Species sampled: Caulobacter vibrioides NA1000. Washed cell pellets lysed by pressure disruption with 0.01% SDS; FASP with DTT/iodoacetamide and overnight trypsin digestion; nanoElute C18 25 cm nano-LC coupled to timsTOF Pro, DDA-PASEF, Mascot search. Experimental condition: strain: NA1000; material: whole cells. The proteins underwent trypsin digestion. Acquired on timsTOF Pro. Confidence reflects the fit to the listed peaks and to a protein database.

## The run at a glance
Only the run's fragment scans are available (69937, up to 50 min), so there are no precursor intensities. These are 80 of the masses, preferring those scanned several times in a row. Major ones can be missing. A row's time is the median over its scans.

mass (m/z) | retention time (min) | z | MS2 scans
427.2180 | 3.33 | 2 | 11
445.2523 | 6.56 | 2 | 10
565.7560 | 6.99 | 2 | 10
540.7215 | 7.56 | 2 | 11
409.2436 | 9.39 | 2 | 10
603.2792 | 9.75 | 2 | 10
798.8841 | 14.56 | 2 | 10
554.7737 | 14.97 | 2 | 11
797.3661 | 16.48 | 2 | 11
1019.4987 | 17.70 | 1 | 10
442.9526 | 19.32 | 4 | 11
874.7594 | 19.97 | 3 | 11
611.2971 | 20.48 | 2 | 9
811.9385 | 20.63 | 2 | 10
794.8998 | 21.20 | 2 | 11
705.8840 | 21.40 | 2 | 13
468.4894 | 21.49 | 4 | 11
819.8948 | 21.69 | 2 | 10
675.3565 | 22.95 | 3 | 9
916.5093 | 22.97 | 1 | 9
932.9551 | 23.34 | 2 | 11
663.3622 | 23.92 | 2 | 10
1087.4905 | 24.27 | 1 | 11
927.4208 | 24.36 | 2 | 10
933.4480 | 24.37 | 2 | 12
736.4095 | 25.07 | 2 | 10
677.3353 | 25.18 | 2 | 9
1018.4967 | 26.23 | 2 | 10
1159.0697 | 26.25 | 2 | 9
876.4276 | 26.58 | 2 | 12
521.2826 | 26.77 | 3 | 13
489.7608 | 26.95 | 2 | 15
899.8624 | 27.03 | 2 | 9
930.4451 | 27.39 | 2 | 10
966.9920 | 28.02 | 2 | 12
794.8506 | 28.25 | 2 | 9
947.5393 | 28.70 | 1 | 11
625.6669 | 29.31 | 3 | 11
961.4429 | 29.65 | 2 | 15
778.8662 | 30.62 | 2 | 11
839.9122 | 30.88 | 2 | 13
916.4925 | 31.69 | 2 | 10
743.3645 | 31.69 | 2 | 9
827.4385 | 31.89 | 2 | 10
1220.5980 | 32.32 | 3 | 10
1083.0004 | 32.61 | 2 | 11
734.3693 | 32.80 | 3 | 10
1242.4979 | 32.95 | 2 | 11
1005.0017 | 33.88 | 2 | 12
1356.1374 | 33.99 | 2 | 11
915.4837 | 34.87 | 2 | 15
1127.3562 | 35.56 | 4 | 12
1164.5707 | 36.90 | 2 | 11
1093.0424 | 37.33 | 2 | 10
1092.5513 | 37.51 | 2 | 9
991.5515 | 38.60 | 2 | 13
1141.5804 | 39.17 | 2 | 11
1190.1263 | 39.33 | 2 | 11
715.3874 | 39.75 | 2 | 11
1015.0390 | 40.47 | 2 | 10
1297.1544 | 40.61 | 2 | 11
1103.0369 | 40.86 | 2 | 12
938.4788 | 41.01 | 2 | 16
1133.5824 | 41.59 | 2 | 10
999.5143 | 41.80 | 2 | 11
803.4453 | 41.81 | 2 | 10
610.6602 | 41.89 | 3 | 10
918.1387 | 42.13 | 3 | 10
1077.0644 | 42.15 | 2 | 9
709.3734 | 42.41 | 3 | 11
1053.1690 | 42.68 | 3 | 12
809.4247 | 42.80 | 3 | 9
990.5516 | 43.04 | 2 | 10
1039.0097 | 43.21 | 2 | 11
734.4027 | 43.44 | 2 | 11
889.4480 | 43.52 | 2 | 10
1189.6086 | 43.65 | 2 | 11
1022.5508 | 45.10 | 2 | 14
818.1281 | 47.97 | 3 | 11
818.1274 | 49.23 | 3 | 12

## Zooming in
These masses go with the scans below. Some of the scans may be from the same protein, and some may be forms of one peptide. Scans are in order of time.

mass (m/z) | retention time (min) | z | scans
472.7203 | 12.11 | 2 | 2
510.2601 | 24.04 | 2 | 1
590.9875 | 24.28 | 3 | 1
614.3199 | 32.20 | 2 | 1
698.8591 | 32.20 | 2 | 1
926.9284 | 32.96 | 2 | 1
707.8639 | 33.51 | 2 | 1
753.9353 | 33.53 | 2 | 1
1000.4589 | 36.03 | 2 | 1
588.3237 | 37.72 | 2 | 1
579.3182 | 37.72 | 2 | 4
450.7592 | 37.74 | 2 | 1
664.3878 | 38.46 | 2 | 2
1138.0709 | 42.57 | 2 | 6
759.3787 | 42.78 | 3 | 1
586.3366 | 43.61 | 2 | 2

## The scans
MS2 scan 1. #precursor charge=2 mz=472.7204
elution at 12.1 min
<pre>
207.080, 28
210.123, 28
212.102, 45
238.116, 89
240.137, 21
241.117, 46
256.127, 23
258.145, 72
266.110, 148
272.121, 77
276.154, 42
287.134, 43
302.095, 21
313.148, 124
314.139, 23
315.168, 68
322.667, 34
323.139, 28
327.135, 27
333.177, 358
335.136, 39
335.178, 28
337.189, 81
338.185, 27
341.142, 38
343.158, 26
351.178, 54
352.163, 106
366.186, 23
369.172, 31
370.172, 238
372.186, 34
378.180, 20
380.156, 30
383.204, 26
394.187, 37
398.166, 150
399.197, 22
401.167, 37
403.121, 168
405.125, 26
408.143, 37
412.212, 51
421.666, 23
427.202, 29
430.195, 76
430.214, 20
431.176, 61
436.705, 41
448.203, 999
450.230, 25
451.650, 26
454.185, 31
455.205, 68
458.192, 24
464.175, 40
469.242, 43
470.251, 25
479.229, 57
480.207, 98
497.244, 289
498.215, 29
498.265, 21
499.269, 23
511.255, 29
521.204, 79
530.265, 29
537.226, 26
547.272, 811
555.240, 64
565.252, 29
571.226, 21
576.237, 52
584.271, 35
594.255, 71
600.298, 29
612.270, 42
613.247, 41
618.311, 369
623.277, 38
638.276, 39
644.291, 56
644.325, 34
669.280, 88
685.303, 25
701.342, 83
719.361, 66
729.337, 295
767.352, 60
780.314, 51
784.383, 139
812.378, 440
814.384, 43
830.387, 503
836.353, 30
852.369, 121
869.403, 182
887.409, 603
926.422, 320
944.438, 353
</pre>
Marked peaks: 276.15 y2+ | 333.18 y3+ | 448.20 y4+ | 547.27 y5+ | 618.31 y6+ | 701.34 y7+ | 351.18 y7++ | 830.39 y8+ | 887.41 y9+ | 327.14 b4+ | 398.17 b5+ | 497.24 b6+ | 612.27 b7+ | 669.28 b8+ | 258.15 y2-H2O+ | 315.17 y3-H2O+ | 430.20 y4-H2O+ | 431.18 y4-NH3+ | 600.30 y6-H2O+ | 812.38 y8-H2O+ | 869.40 y9-H2O+ | 380.16 b5-H2O+ | 479.23 b6-H2O+ | 594.26 b7-H2O+ | 780.31 b9-H2O+ | 370.17 a5+ | 469.24 a6+ | 584.27 a7+ | 944.44 p+ | 302.10 int(DGE) | 343.16 int(AVDG) | 401.17 int(VDGE)
Leading candidate: GGET[-18.0106]AVDGEK
Estimated probability: 0.45
Could also be: GGE[-18.0106]TAVDGEK, 0.45
Too few site-determining ions to place the modification firmly.
From: TonB-dependent receptor (CCNA_03023, A0A0H3CAJ6)

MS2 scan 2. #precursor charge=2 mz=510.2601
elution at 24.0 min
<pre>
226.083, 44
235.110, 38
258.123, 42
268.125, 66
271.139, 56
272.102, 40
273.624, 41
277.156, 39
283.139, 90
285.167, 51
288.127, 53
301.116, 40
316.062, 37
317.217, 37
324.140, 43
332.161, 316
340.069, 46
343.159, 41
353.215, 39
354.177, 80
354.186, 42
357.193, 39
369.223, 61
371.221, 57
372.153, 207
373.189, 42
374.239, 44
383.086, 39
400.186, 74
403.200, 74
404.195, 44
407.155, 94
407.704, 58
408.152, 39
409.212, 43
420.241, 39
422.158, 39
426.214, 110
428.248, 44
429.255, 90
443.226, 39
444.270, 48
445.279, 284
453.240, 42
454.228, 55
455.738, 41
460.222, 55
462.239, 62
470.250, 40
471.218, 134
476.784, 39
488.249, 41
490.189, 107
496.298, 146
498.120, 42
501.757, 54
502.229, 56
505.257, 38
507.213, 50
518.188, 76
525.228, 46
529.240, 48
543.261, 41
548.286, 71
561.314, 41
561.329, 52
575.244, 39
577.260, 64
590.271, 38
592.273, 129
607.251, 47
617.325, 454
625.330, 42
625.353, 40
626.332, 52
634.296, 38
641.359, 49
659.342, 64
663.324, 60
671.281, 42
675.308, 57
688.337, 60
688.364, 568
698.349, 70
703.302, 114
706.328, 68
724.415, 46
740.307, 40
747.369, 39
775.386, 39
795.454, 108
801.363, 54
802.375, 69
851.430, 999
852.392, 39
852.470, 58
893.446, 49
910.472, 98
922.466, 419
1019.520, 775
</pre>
Marked peaks: 317.22 y3+ | 445.28 y4+ | 617.33 y6+ | 688.36 y7+ | 851.43 y8+ | 426.21 y8++ | 922.47 y9+ | 332.16 b3+ | 403.20 b4+ | 460.22 b5+ | 575.24 b6+ | 703.30 b7+ | 802.38 b8+ | 428.25 y4-NH3+ | 675.31 a7+ | 501.76 p-NH3++ | 1019.52 p+ | 301.12 int(GDQ) | 343.16 int(DQV) | 372.15 int(AGDQ) | 400.19 int(GDQV) | 407.16 int(YAGD)
Leading candidate: PAYAGDQVAK
Estimated probability: 0.99
From: TonB-dependent receptor (CCNA_03023, A0A0H3CAJ6)

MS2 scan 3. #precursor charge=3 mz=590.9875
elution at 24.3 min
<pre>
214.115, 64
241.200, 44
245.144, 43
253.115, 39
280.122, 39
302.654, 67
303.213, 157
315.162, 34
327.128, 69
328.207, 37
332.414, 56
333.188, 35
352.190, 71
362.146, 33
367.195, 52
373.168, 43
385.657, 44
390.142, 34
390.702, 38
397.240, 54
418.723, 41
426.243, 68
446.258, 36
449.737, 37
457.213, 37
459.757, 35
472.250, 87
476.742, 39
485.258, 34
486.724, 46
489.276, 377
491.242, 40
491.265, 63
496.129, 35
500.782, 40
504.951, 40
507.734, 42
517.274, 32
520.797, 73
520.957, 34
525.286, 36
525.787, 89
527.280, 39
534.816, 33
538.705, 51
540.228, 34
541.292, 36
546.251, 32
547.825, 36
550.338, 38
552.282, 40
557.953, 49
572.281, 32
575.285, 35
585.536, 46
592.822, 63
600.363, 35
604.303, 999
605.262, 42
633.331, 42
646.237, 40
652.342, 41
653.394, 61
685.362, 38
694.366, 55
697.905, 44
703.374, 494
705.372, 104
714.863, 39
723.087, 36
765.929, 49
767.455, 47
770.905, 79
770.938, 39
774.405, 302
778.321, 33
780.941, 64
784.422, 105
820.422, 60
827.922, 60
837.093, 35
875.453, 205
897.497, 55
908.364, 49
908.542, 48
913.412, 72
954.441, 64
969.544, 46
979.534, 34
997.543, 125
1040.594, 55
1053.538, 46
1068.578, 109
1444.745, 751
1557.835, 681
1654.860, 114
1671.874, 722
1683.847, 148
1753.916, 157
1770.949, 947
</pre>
Marked peaks: 303.21 y2+ | 489.28 y4+ | 245.14 y4++ | 604.30 y5+ | 302.65 y5++ | 703.37 y6+ | 352.19 y6++ | 774.41 y7+ | 875.45 y8+ | 694.37 y13++ | 1444.75 y14+ | 1557.84 y15+ | 1671.87 y16+ | 214.12 b2+ | 767.46 b8+ | 997.54 b10+ | 1068.58 b11+ | 472.25 y4-NH3+ | 685.36 y6-H2O+ | 770.91 y15-NH3++ | 1654.86 y16-NH3+ | 827.92 y16-NH3++ | 367.20 b4-NH3+ | 979.53 b10-H2O+ | 525.79 b11-H2O++ | 633.33 b13-NH3++ | 969.54 a10+ | 1770.95 p+
Leading candidate: VNLGLRGGETAVDGEKR
Estimated probability: 0.99
From: TonB-dependent receptor (CCNA_03023, A0A0H3CAJ6)

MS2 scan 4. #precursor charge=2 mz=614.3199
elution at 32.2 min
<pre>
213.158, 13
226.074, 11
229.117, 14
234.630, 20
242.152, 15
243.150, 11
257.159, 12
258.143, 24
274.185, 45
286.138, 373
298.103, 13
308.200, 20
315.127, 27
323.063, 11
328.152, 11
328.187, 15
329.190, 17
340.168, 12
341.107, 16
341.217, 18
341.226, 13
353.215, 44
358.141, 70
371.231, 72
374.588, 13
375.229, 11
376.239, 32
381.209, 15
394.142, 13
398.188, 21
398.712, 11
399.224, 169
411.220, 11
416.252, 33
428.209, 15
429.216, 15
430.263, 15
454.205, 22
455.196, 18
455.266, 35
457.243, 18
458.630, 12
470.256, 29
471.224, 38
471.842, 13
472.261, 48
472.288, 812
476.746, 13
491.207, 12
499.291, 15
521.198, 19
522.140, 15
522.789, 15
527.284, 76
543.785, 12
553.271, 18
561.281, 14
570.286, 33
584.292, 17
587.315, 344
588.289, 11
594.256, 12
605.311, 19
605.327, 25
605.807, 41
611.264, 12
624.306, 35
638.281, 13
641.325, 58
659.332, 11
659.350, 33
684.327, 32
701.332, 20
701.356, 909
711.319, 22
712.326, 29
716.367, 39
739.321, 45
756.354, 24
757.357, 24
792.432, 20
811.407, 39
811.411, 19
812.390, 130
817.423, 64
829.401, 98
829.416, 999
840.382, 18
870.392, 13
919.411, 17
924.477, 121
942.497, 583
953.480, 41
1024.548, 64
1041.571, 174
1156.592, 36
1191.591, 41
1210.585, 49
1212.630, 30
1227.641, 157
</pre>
Marked peaks: 274.19 y2+ | 375.23 y3+ | 472.29 y4+ | 587.32 y5+ | 701.36 y6+ | 829.42 y7+ | 942.50 y8+ | 1041.57 y9+ | 1156.59 y10+ | 286.14 b3+ | 399.22 b4+ | 527.28 b5+ | 641.33 b6+ | 756.35 b7+ | 257.16 y2-NH3+ | 455.27 y4-NH3+ | 570.29 y5-NH3+ | 684.33 y6-NH3+ | 811.41 y7-H2O+ | 812.39 y7-NH3+ | 924.48 y8-H2O+ | 1024.55 y9-NH3+ | 381.21 b4-H2O+ | 624.31 b6-NH3+ | 739.32 b7-NH3+ | 258.14 a3+ | 371.23 a4+ | 499.29 a5+ | 605.31 p-H2O++ | 605.81 p-NH3++ | 213.16 int(VL) | 242.15 int(LQ) | 328.19 int(DVL) | 341.22 int(VLQ)
Leading candidate: ADVLQNDPTVR
Estimated probability: 0.99
From: TonB-dependent receptor (CCNA_03023, A0A0H3CAJ6)

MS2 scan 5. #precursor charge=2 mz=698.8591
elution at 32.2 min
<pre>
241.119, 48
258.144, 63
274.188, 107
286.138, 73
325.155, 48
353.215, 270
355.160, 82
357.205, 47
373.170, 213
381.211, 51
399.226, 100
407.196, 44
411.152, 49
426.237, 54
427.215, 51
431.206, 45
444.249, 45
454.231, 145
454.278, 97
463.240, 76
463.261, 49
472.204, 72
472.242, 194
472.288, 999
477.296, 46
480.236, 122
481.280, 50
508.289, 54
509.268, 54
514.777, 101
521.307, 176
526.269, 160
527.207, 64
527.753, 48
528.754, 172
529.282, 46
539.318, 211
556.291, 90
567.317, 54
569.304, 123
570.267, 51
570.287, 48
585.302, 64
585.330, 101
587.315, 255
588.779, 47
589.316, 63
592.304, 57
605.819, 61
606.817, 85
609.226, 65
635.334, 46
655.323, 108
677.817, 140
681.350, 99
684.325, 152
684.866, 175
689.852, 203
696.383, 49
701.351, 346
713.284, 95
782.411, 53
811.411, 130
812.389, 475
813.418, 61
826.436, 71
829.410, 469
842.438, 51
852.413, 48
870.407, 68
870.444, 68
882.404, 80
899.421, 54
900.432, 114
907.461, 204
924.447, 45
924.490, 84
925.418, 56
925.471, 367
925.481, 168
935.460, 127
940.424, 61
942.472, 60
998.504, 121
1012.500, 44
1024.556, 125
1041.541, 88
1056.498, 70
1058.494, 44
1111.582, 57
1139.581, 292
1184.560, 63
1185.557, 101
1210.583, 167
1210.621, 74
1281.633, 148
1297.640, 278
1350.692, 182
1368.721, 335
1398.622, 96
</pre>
Marked peaks: 274.19 y2+ | 472.29 y4+ | 587.32 y5+ | 701.35 y6+ | 812.39 y7+ | 925.47 y8+ | 463.24 y8++ | 1024.56 y9+ | 1139.58 y10+ | 570.29 y10++ | 1210.62 y11+ | 258.14 b3+ | 373.17 b4+ | 472.24 b5+ | 585.33 b6+ | 925.42 b9+ | 454.28 y4-H2O+ | 569.30 y5-H2O+ | 684.33 y6-NH3+ | 907.46 y8-H2O+ | 355.16 b4-H2O+ | 454.23 b5-H2O+ | 567.32 b6-H2O+ | 444.25 a5+ | 689.85 p-H2O++ | 286.14 int(VAD) | 399.23 int(ADVL)
Leading candidate: SVADVLQ[-17.0265]NDPTVR
Estimated probability: 0.45
Could also be: SVADVLQN[-17.0265]DPTVR, 0.25
Too few site-determining ions to place the modification firmly.
From: TonB-dependent receptor (CCNA_03023, A0A0H3CAJ6), if the peptide is right

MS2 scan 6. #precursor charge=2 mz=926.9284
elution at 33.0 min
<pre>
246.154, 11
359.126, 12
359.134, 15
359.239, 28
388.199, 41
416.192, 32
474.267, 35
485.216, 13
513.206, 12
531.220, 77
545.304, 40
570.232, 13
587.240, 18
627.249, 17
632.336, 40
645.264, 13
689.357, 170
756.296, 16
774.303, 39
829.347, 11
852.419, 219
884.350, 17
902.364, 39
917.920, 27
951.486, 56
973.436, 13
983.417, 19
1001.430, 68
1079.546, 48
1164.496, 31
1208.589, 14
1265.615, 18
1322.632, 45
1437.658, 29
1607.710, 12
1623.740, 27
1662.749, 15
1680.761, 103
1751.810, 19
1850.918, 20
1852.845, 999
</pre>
Marked peaks: 246.15 y2+ | 359.24 y3+ | 474.27 y4+ | 545.30 y5+ | 632.34 y6+ | 689.36 y7+ | 852.42 y8+ | 951.49 y9+ | 1079.55 y10+ | 1208.59 y11+ | 1265.62 y12+ | 1322.63 y13+ | 1437.66 y14+ | 1623.74 y15+ | 1680.76 y16+ | 1751.81 y17+ | 416.19 b4+ | 531.22 b5+ | 645.26 b7+ | 774.30 b8+ | 902.36 b9+ | 1001.43 b10+ | 1164.50 b11+ | 1607.71 b16+ | 1662.75 y16-H2O+ | 513.21 b5-H2O+ | 570.23 b6-H2O+ | 627.25 b7-H2O+ | 756.30 b8-H2O+ | 884.35 b9-H2O+ | 983.42 b10-H2O+ | 388.20 a4+ | 973.44 a10+ | 917.92 p-H2O++ | 1852.85 p+ | 359.13 int(GWD)
Leading candidate: TAGWDGGEQVYGSADIAR
Estimated probability: 0.99
From: TonB-dependent receptor (CCNA_03023, A0A0H3CAJ6)

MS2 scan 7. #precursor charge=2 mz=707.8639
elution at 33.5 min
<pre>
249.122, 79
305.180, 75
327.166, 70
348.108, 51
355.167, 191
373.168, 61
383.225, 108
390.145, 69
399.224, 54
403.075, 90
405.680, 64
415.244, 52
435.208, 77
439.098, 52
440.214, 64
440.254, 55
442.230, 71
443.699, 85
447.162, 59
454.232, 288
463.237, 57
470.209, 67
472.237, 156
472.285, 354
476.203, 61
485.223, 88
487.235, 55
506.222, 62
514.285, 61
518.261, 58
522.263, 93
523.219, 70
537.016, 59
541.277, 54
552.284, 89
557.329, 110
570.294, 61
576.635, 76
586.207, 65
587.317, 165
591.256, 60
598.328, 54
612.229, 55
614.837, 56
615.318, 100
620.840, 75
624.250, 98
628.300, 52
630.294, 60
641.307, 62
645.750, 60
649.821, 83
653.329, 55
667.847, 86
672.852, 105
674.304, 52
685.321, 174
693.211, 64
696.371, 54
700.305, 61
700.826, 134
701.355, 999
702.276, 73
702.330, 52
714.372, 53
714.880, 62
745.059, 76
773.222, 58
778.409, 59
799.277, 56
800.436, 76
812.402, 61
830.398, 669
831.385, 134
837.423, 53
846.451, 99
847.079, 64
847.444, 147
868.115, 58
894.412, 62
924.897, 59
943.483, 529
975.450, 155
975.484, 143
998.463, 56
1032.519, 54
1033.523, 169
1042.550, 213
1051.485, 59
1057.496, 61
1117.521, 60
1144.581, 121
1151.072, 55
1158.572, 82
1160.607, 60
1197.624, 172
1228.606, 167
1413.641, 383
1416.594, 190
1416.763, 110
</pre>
Relative to scan 4, this peptide measures about 187.09 Da heavier. Recurring here: that scan's y4+, y5+ and y6+. Shifted by that mass: scan 4's b5+ to 714.37 (b7+ here).
Marked peaks: 472.29 y4+ | 587.32 y5+ | 701.36 y6+ | 830.40 y7+ | 943.48 y8+ | 1042.55 y9+ | 1228.61 y11+ | 373.17 b4+ | 472.24 b5+ | 714.37 b7+ | 570.29 y5-NH3+ | 463.24 y8-H2O++ | 355.17 b4-H2O+ | 454.23 b5-H2O+ | 399.22 int(ADVL)
Leading candidate: SVADVLQ[+0.9840]NDPTVR
Estimated probability: 0.95
From: TonB-dependent receptor (CCNA_03023, A0A0H3CAJ6)

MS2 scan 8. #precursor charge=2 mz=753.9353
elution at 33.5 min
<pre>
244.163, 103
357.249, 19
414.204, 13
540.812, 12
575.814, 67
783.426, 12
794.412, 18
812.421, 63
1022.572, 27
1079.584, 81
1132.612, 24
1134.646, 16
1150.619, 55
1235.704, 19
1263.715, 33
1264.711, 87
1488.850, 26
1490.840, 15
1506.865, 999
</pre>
Marked peaks: 244.16 y2+ | 357.25 y3+ | 414.20 b4+ | 812.42 b8+ | 1022.57 b10+ | 1079.58 b11+ | 1150.62 b12+ | 575.81 b12++ | 1263.72 b13+ | 794.41 b8-H2O+ | 1132.61 b12-H2O+ | 1235.70 a13+ | 1506.87 p+
Leading candidate: EGARPTVTPLGAIPK
Estimated probability: 0.90
From: TonB-dependent receptor (CCNA_03023, A0A0H3CAJ6)

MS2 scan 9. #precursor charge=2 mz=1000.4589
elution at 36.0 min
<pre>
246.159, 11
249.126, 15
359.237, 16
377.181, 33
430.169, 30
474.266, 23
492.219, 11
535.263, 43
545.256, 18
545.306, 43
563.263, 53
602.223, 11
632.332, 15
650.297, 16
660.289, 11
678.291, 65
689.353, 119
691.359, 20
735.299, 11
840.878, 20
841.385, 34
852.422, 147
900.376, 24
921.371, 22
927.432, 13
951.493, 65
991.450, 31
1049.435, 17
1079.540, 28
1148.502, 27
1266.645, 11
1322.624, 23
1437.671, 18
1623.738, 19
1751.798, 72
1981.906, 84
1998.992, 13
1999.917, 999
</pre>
Compared with scan 6, the neutral mass is about 147.06 Da heavier. The peaks in common include scan 6's y7+, y8+, y9+, y10+, y13+, y14+, y15+ and y17+. Moved by the same mass: scan 6's b4+ to 563.26 (b5+ here), b5+ to 678.29 (b6+ here), b8+ to 921.37 (b9+ here), b9+ to 1049.44 (b10+ here), b10+ to 1148.50 (b11+ here).
Marked peaks: 246.16 y2+ | 359.24 y3+ | 474.27 y4+ | 545.31 y5+ | 632.33 y6+ | 689.35 y7+ | 852.42 y8+ | 951.49 y9+ | 1079.54 y10+ | 1322.62 y13+ | 1437.67 y14+ | 1623.74 y15+ | 840.88 y16++ | 1751.80 y17+ | 249.13 b2+ | 377.18 b4+ | 563.26 b5+ | 678.29 b6+ | 735.30 b7+ | 921.37 b9+ | 1049.44 b10+ | 1148.50 b11+ | 545.26 b5-H2O+ | 660.29 b6-H2O+ | 535.26 a5+ | 650.30 a6+ | 991.45 p-H2O++ | 1999.92 p+ | 430.17 int(AGWD) | 841.39 y16++ iso1
Leading candidate: FTAGWDGGEQVYGSADIAR
Estimated probability: 0.99
From: TonB-dependent receptor (CCNA_03023, A0A0H3CAJ6)

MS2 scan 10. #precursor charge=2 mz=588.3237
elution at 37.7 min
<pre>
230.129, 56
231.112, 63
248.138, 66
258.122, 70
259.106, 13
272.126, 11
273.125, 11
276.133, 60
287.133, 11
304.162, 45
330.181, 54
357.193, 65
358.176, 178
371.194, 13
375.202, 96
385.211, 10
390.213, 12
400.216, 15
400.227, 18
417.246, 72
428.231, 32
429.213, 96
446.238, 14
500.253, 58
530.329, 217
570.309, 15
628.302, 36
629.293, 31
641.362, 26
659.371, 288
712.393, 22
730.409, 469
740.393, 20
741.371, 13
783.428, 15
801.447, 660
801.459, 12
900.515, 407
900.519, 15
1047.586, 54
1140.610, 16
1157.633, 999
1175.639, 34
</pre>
Marked peaks: 304.16 y2+ | 417.25 y3+ | 530.33 y4+ | 659.37 y5+ | 730.41 y6+ | 801.45 y7+ | 900.52 y8+ | 1047.59 y9+ | 276.13 b2+ | 375.20 b3+ | 446.24 b4+ | 287.13 y2-NH3+ | 400.22 y3-NH3+ | 641.36 y5-H2O+ | 712.39 y6-H2O+ | 783.43 y7-H2O+ | 258.12 b2-H2O+ | 259.11 b2-NH3+ | 357.19 b3-H2O+ | 358.18 b3-NH3+ | 428.23 b4-H2O+ | 429.21 b4-NH3+ | 500.25 b5-NH3+ | 628.30 b6-H2O+ | 629.29 b6-NH3+ | 248.14 a2+ | 1175.64 p+ | 272.13 int(AAE) | 371.19 int(VAAE) | 385.21 int(AAEL)
Leading candidate: QFVAAELIER
Estimated probability: 0.99
From: TonB-dependent receptor (CCNA_03023, A0A0H3CAJ6)

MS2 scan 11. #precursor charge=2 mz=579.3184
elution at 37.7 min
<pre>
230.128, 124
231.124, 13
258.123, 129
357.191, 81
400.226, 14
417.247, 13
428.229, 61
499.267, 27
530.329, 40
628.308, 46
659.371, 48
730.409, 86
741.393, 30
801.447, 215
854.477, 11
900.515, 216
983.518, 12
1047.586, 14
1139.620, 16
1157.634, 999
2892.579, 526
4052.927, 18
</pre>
Marked peaks: none
Leading candidate: no reliable match

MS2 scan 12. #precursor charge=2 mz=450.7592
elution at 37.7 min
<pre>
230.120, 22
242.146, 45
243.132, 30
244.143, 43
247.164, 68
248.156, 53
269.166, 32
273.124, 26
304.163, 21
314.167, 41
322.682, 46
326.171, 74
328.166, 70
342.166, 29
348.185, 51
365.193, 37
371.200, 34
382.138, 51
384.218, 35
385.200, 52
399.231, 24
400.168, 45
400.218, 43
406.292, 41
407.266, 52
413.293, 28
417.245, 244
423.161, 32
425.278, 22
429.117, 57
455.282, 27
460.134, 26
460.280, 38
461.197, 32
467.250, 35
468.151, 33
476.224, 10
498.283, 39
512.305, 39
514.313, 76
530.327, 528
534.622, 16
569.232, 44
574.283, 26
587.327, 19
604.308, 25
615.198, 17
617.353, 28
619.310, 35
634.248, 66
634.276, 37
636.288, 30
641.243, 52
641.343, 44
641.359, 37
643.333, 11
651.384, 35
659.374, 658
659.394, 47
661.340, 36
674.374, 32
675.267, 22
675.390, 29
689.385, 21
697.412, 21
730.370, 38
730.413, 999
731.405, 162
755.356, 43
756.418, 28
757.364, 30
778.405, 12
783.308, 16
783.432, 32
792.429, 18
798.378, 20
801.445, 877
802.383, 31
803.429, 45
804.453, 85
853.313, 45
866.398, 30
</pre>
Against scan 10, the neutral mass is about 275.13 Da lighter. Shared peaks include that scan's y2+, y3+, y4+, y5+, y6+ and y7+.
Marked peaks: 304.16 y2+ | 417.25 y3+ | 530.33 y4+ | 659.37 y5+ | 730.41 y6+ | 801.45 y7+ | 242.15 b3+ | 399.23 y3-H2O+ | 400.22 y3-NH3+ | 641.36 y5-H2O+ | 783.43 y7-H2O+ | 243.13 int(EL)
Leading candidate: VAAELIER
Estimated probability: 0.99
From: TonB-dependent receptor (CCNA_03023, A0A0H3CAJ6)

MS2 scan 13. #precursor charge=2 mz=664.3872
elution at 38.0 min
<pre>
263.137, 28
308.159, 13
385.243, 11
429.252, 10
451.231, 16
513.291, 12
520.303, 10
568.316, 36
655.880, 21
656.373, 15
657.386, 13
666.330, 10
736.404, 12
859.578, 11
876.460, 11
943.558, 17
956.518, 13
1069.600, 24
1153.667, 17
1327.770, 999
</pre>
Marked peaks: 943.56 y9+ | 1153.67 b11+ | 520.30 y10-NH3++ | 568.32 b5-NH3+ | 655.88 p-NH3++ | 1327.77 p+
Leading candidate: RDLTVLGLGLDR
Estimated probability: 0.60
From: TonB-dependent receptor (CCNA_03023, A0A0H3CAJ6), if the peptide is right

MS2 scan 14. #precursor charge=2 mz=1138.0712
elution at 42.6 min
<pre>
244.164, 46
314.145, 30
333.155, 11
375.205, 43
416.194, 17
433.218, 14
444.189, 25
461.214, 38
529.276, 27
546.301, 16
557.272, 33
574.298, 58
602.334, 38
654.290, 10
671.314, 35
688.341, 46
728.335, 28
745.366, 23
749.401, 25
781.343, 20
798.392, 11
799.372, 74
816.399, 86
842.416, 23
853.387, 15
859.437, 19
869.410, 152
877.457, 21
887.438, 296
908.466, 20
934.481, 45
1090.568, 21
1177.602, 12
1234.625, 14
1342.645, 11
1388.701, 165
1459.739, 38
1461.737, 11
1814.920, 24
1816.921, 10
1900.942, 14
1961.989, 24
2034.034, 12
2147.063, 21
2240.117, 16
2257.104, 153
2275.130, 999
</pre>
Marked peaks: 244.16 y2+ | 375.21 y3+ | 602.33 y5+ | 749.40 y6+ | 877.46 y8+ | 934.48 y9+ | 1090.57 y11+ | 1177.60 y12+ | 1234.63 y13+ | 1388.70 y15+ | 1459.74 y16+ | 1814.92 y20+ | 1961.99 y21+ | 2147.06 y23+ | 314.15 b4+ | 461.21 b5+ | 574.30 b6+ | 688.34 b7+ | 745.37 b8+ | 816.40 b9+ | 887.44 b10+ | 1900.94 b22+ | 842.42 y19-H2O++ | 444.19 b5-NH3+ | 557.27 b6-NH3+ | 671.31 b7-NH3+ | 728.34 b8-NH3+ | 798.39 b9-H2O+ | 799.37 b9-NH3+ | 433.22 a5+ | 546.30 a6+ | 859.44 a10+ | 2275.13 p+ | 333.16 int(NAF)
Leading candidate: GANAFLNGAAPGGSGVGGAFNLMPK
Estimated probability: 0.99
From: TonB-dependent receptor (CCNA_03023, A0A0H3CAJ6)

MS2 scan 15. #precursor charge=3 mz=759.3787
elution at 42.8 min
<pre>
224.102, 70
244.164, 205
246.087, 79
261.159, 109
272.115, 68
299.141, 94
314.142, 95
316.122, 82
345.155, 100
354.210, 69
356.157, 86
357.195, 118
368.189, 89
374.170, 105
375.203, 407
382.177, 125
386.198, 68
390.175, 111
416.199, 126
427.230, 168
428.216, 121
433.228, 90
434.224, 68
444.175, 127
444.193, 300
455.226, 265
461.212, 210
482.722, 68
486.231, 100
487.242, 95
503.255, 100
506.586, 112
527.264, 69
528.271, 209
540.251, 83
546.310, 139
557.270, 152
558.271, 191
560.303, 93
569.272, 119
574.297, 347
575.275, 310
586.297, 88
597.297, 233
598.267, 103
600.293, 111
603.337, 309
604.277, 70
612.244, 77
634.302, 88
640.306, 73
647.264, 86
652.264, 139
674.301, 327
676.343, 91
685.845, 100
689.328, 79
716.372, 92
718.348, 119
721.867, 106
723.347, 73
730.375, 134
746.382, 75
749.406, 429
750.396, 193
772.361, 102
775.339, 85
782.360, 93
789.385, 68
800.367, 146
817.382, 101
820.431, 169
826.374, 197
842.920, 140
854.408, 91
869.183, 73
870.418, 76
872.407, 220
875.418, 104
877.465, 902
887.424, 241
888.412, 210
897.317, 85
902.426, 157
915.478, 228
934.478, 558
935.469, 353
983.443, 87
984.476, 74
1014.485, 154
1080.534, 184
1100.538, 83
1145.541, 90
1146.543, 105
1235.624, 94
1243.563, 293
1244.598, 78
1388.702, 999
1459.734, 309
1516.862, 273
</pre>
Compared with scan 14, the neutral mass is about 0.99 Da heavier. Recurring here: scan 14's b6+, y2+, y3+, y6+, y8+, y9+, y15+ and y16+. Shifted by that mass: scan 14's b7+ to 689.33, b9+ to 817.38, b10+ to 888.41.
Marked peaks: 244.16 y2+ | 375.20 y3+ | 749.41 y6+ | 820.43 y7+ | 877.47 y8+ | 934.48 y9+ | 1388.70 y15+ | 1459.73 y16+ | 730.38 y16++ | 314.14 b4+ | 461.21 b5+ | 574.30 b6+ | 689.33 b7+ | 817.38 b9+ | 888.41 b10+ | 1243.56 b15+ | 357.20 y3-H2O+ | 685.85 y15-H2O++ | 721.87 y16-NH3++ | 842.92 y19-H2O++ | 444.19 b5-NH3+ | 557.27 b6-NH3+ | 800.37 b9-NH3+ | 870.42 b10-H2O+ | 789.39 a9+ | 261.16 int(FL) | 356.16 int(PGGSG) | 390.18 int(GAFN) | 455.23 int(PGGSGV)
Leading candidate: GANAFLN[+0.9840]GAAPGGSGVGGAFNLMPK
Estimated probability: 0.95
From: TonB-dependent receptor (CCNA_03023, A0A0H3CAJ6)

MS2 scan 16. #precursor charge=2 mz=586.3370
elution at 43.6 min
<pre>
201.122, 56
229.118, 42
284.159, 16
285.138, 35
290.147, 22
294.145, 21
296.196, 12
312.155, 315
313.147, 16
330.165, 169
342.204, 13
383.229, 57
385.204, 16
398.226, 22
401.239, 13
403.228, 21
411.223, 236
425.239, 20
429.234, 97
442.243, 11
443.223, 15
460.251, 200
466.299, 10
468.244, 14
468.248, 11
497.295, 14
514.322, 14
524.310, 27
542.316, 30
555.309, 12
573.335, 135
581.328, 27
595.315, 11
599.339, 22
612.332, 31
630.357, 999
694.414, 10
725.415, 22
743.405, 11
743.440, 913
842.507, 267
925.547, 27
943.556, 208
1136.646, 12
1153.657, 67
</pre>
Marked peaks: 290.15 y2+ | 403.23 y3+ | 460.25 y4+ | 573.34 y5+ | 630.36 y6+ | 743.44 y7+ | 842.51 y8+ | 943.56 y9+ | 229.12 b2+ | 330.17 b3+ | 429.23 b4+ | 542.32 b5+ | 599.34 b6+ | 442.24 y4-H2O+ | 443.22 y4-NH3+ | 925.55 y9-H2O+ | 312.16 b3-H2O+ | 411.22 b4-H2O+ | 524.31 b5-H2O+ | 581.33 b6-H2O+ | 694.41 b7-H2O+ | 201.12 a2+ | 401.24 a4+ | 514.32 a5+
Leading candidate: DLTVLGLGLDR
Estimated probability: 0.99
From: TonB-dependent receptor (CCNA_03023, A0A0H3CAJ6)

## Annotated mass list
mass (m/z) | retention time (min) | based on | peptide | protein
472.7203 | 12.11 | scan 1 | GGET[-18.0106]AVDGEK (site uncertain) | TonB-dependent receptor (A0A0H3CAJ6)
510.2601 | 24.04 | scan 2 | PAYAGDQVAK | TonB-dependent receptor (A0A0H3CAJ6)
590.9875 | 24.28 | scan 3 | VNLGLRGGETAVDGEKR | TonB-dependent receptor (A0A0H3CAJ6)
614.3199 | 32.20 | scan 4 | ADVLQNDPTVR | TonB-dependent receptor (A0A0H3CAJ6)
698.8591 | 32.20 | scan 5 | SVADVLQ[-17.0265]NDPTVR (only a guess) | TonB-dependent receptor (A0A0H3CAJ6), if the peptide is right
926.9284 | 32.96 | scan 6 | TAGWDGGEQVYGSADIAR | TonB-dependent receptor (A0A0H3CAJ6)
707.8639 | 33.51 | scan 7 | SVADVLQ[+0.9840]NDPTVR | TonB-dependent receptor (A0A0H3CAJ6)
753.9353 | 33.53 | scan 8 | EGARPTVTPLGAIPK | TonB-dependent receptor (A0A0H3CAJ6)
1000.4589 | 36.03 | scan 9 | FTAGWDGGEQVYGSADIAR | TonB-dependent receptor (A0A0H3CAJ6)
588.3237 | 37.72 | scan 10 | QFVAAELIER | TonB-dependent receptor (A0A0H3CAJ6)
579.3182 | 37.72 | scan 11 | unlabelled | -
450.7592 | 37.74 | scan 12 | VAAELIER | TonB-dependent receptor (A0A0H3CAJ6)
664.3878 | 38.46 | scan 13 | RDLTVLGLGLDR (uncertain) | TonB-dependent receptor (A0A0H3CAJ6), if the peptide is right
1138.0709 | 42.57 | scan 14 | GANAFLNGAAPGGSGVGGAFNLMPK | TonB-dependent receptor (A0A0H3CAJ6)
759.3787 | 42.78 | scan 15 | GANAFLN[+0.9840]GAAPGGSGVGGAFNLMPK | TonB-dependent receptor (A0A0H3CAJ6)
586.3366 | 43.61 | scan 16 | DLTVLGLGLDR | TonB-dependent receptor (A0A0H3CAJ6)

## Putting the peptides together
- Scans 1, 2, 3, 4, 6, 7, 8, 9, 10, 12, 14, 15 and 16: 12 peptides of TonB-dependent receptor (CCNA_03023, A0A0H3CAJ6). These scans cover residues 46-55, 89-101, 137-146, 152-176, 186-204, 216-243 and 262-276 of its 721 residues. Scans 5 and 13 may belong here too.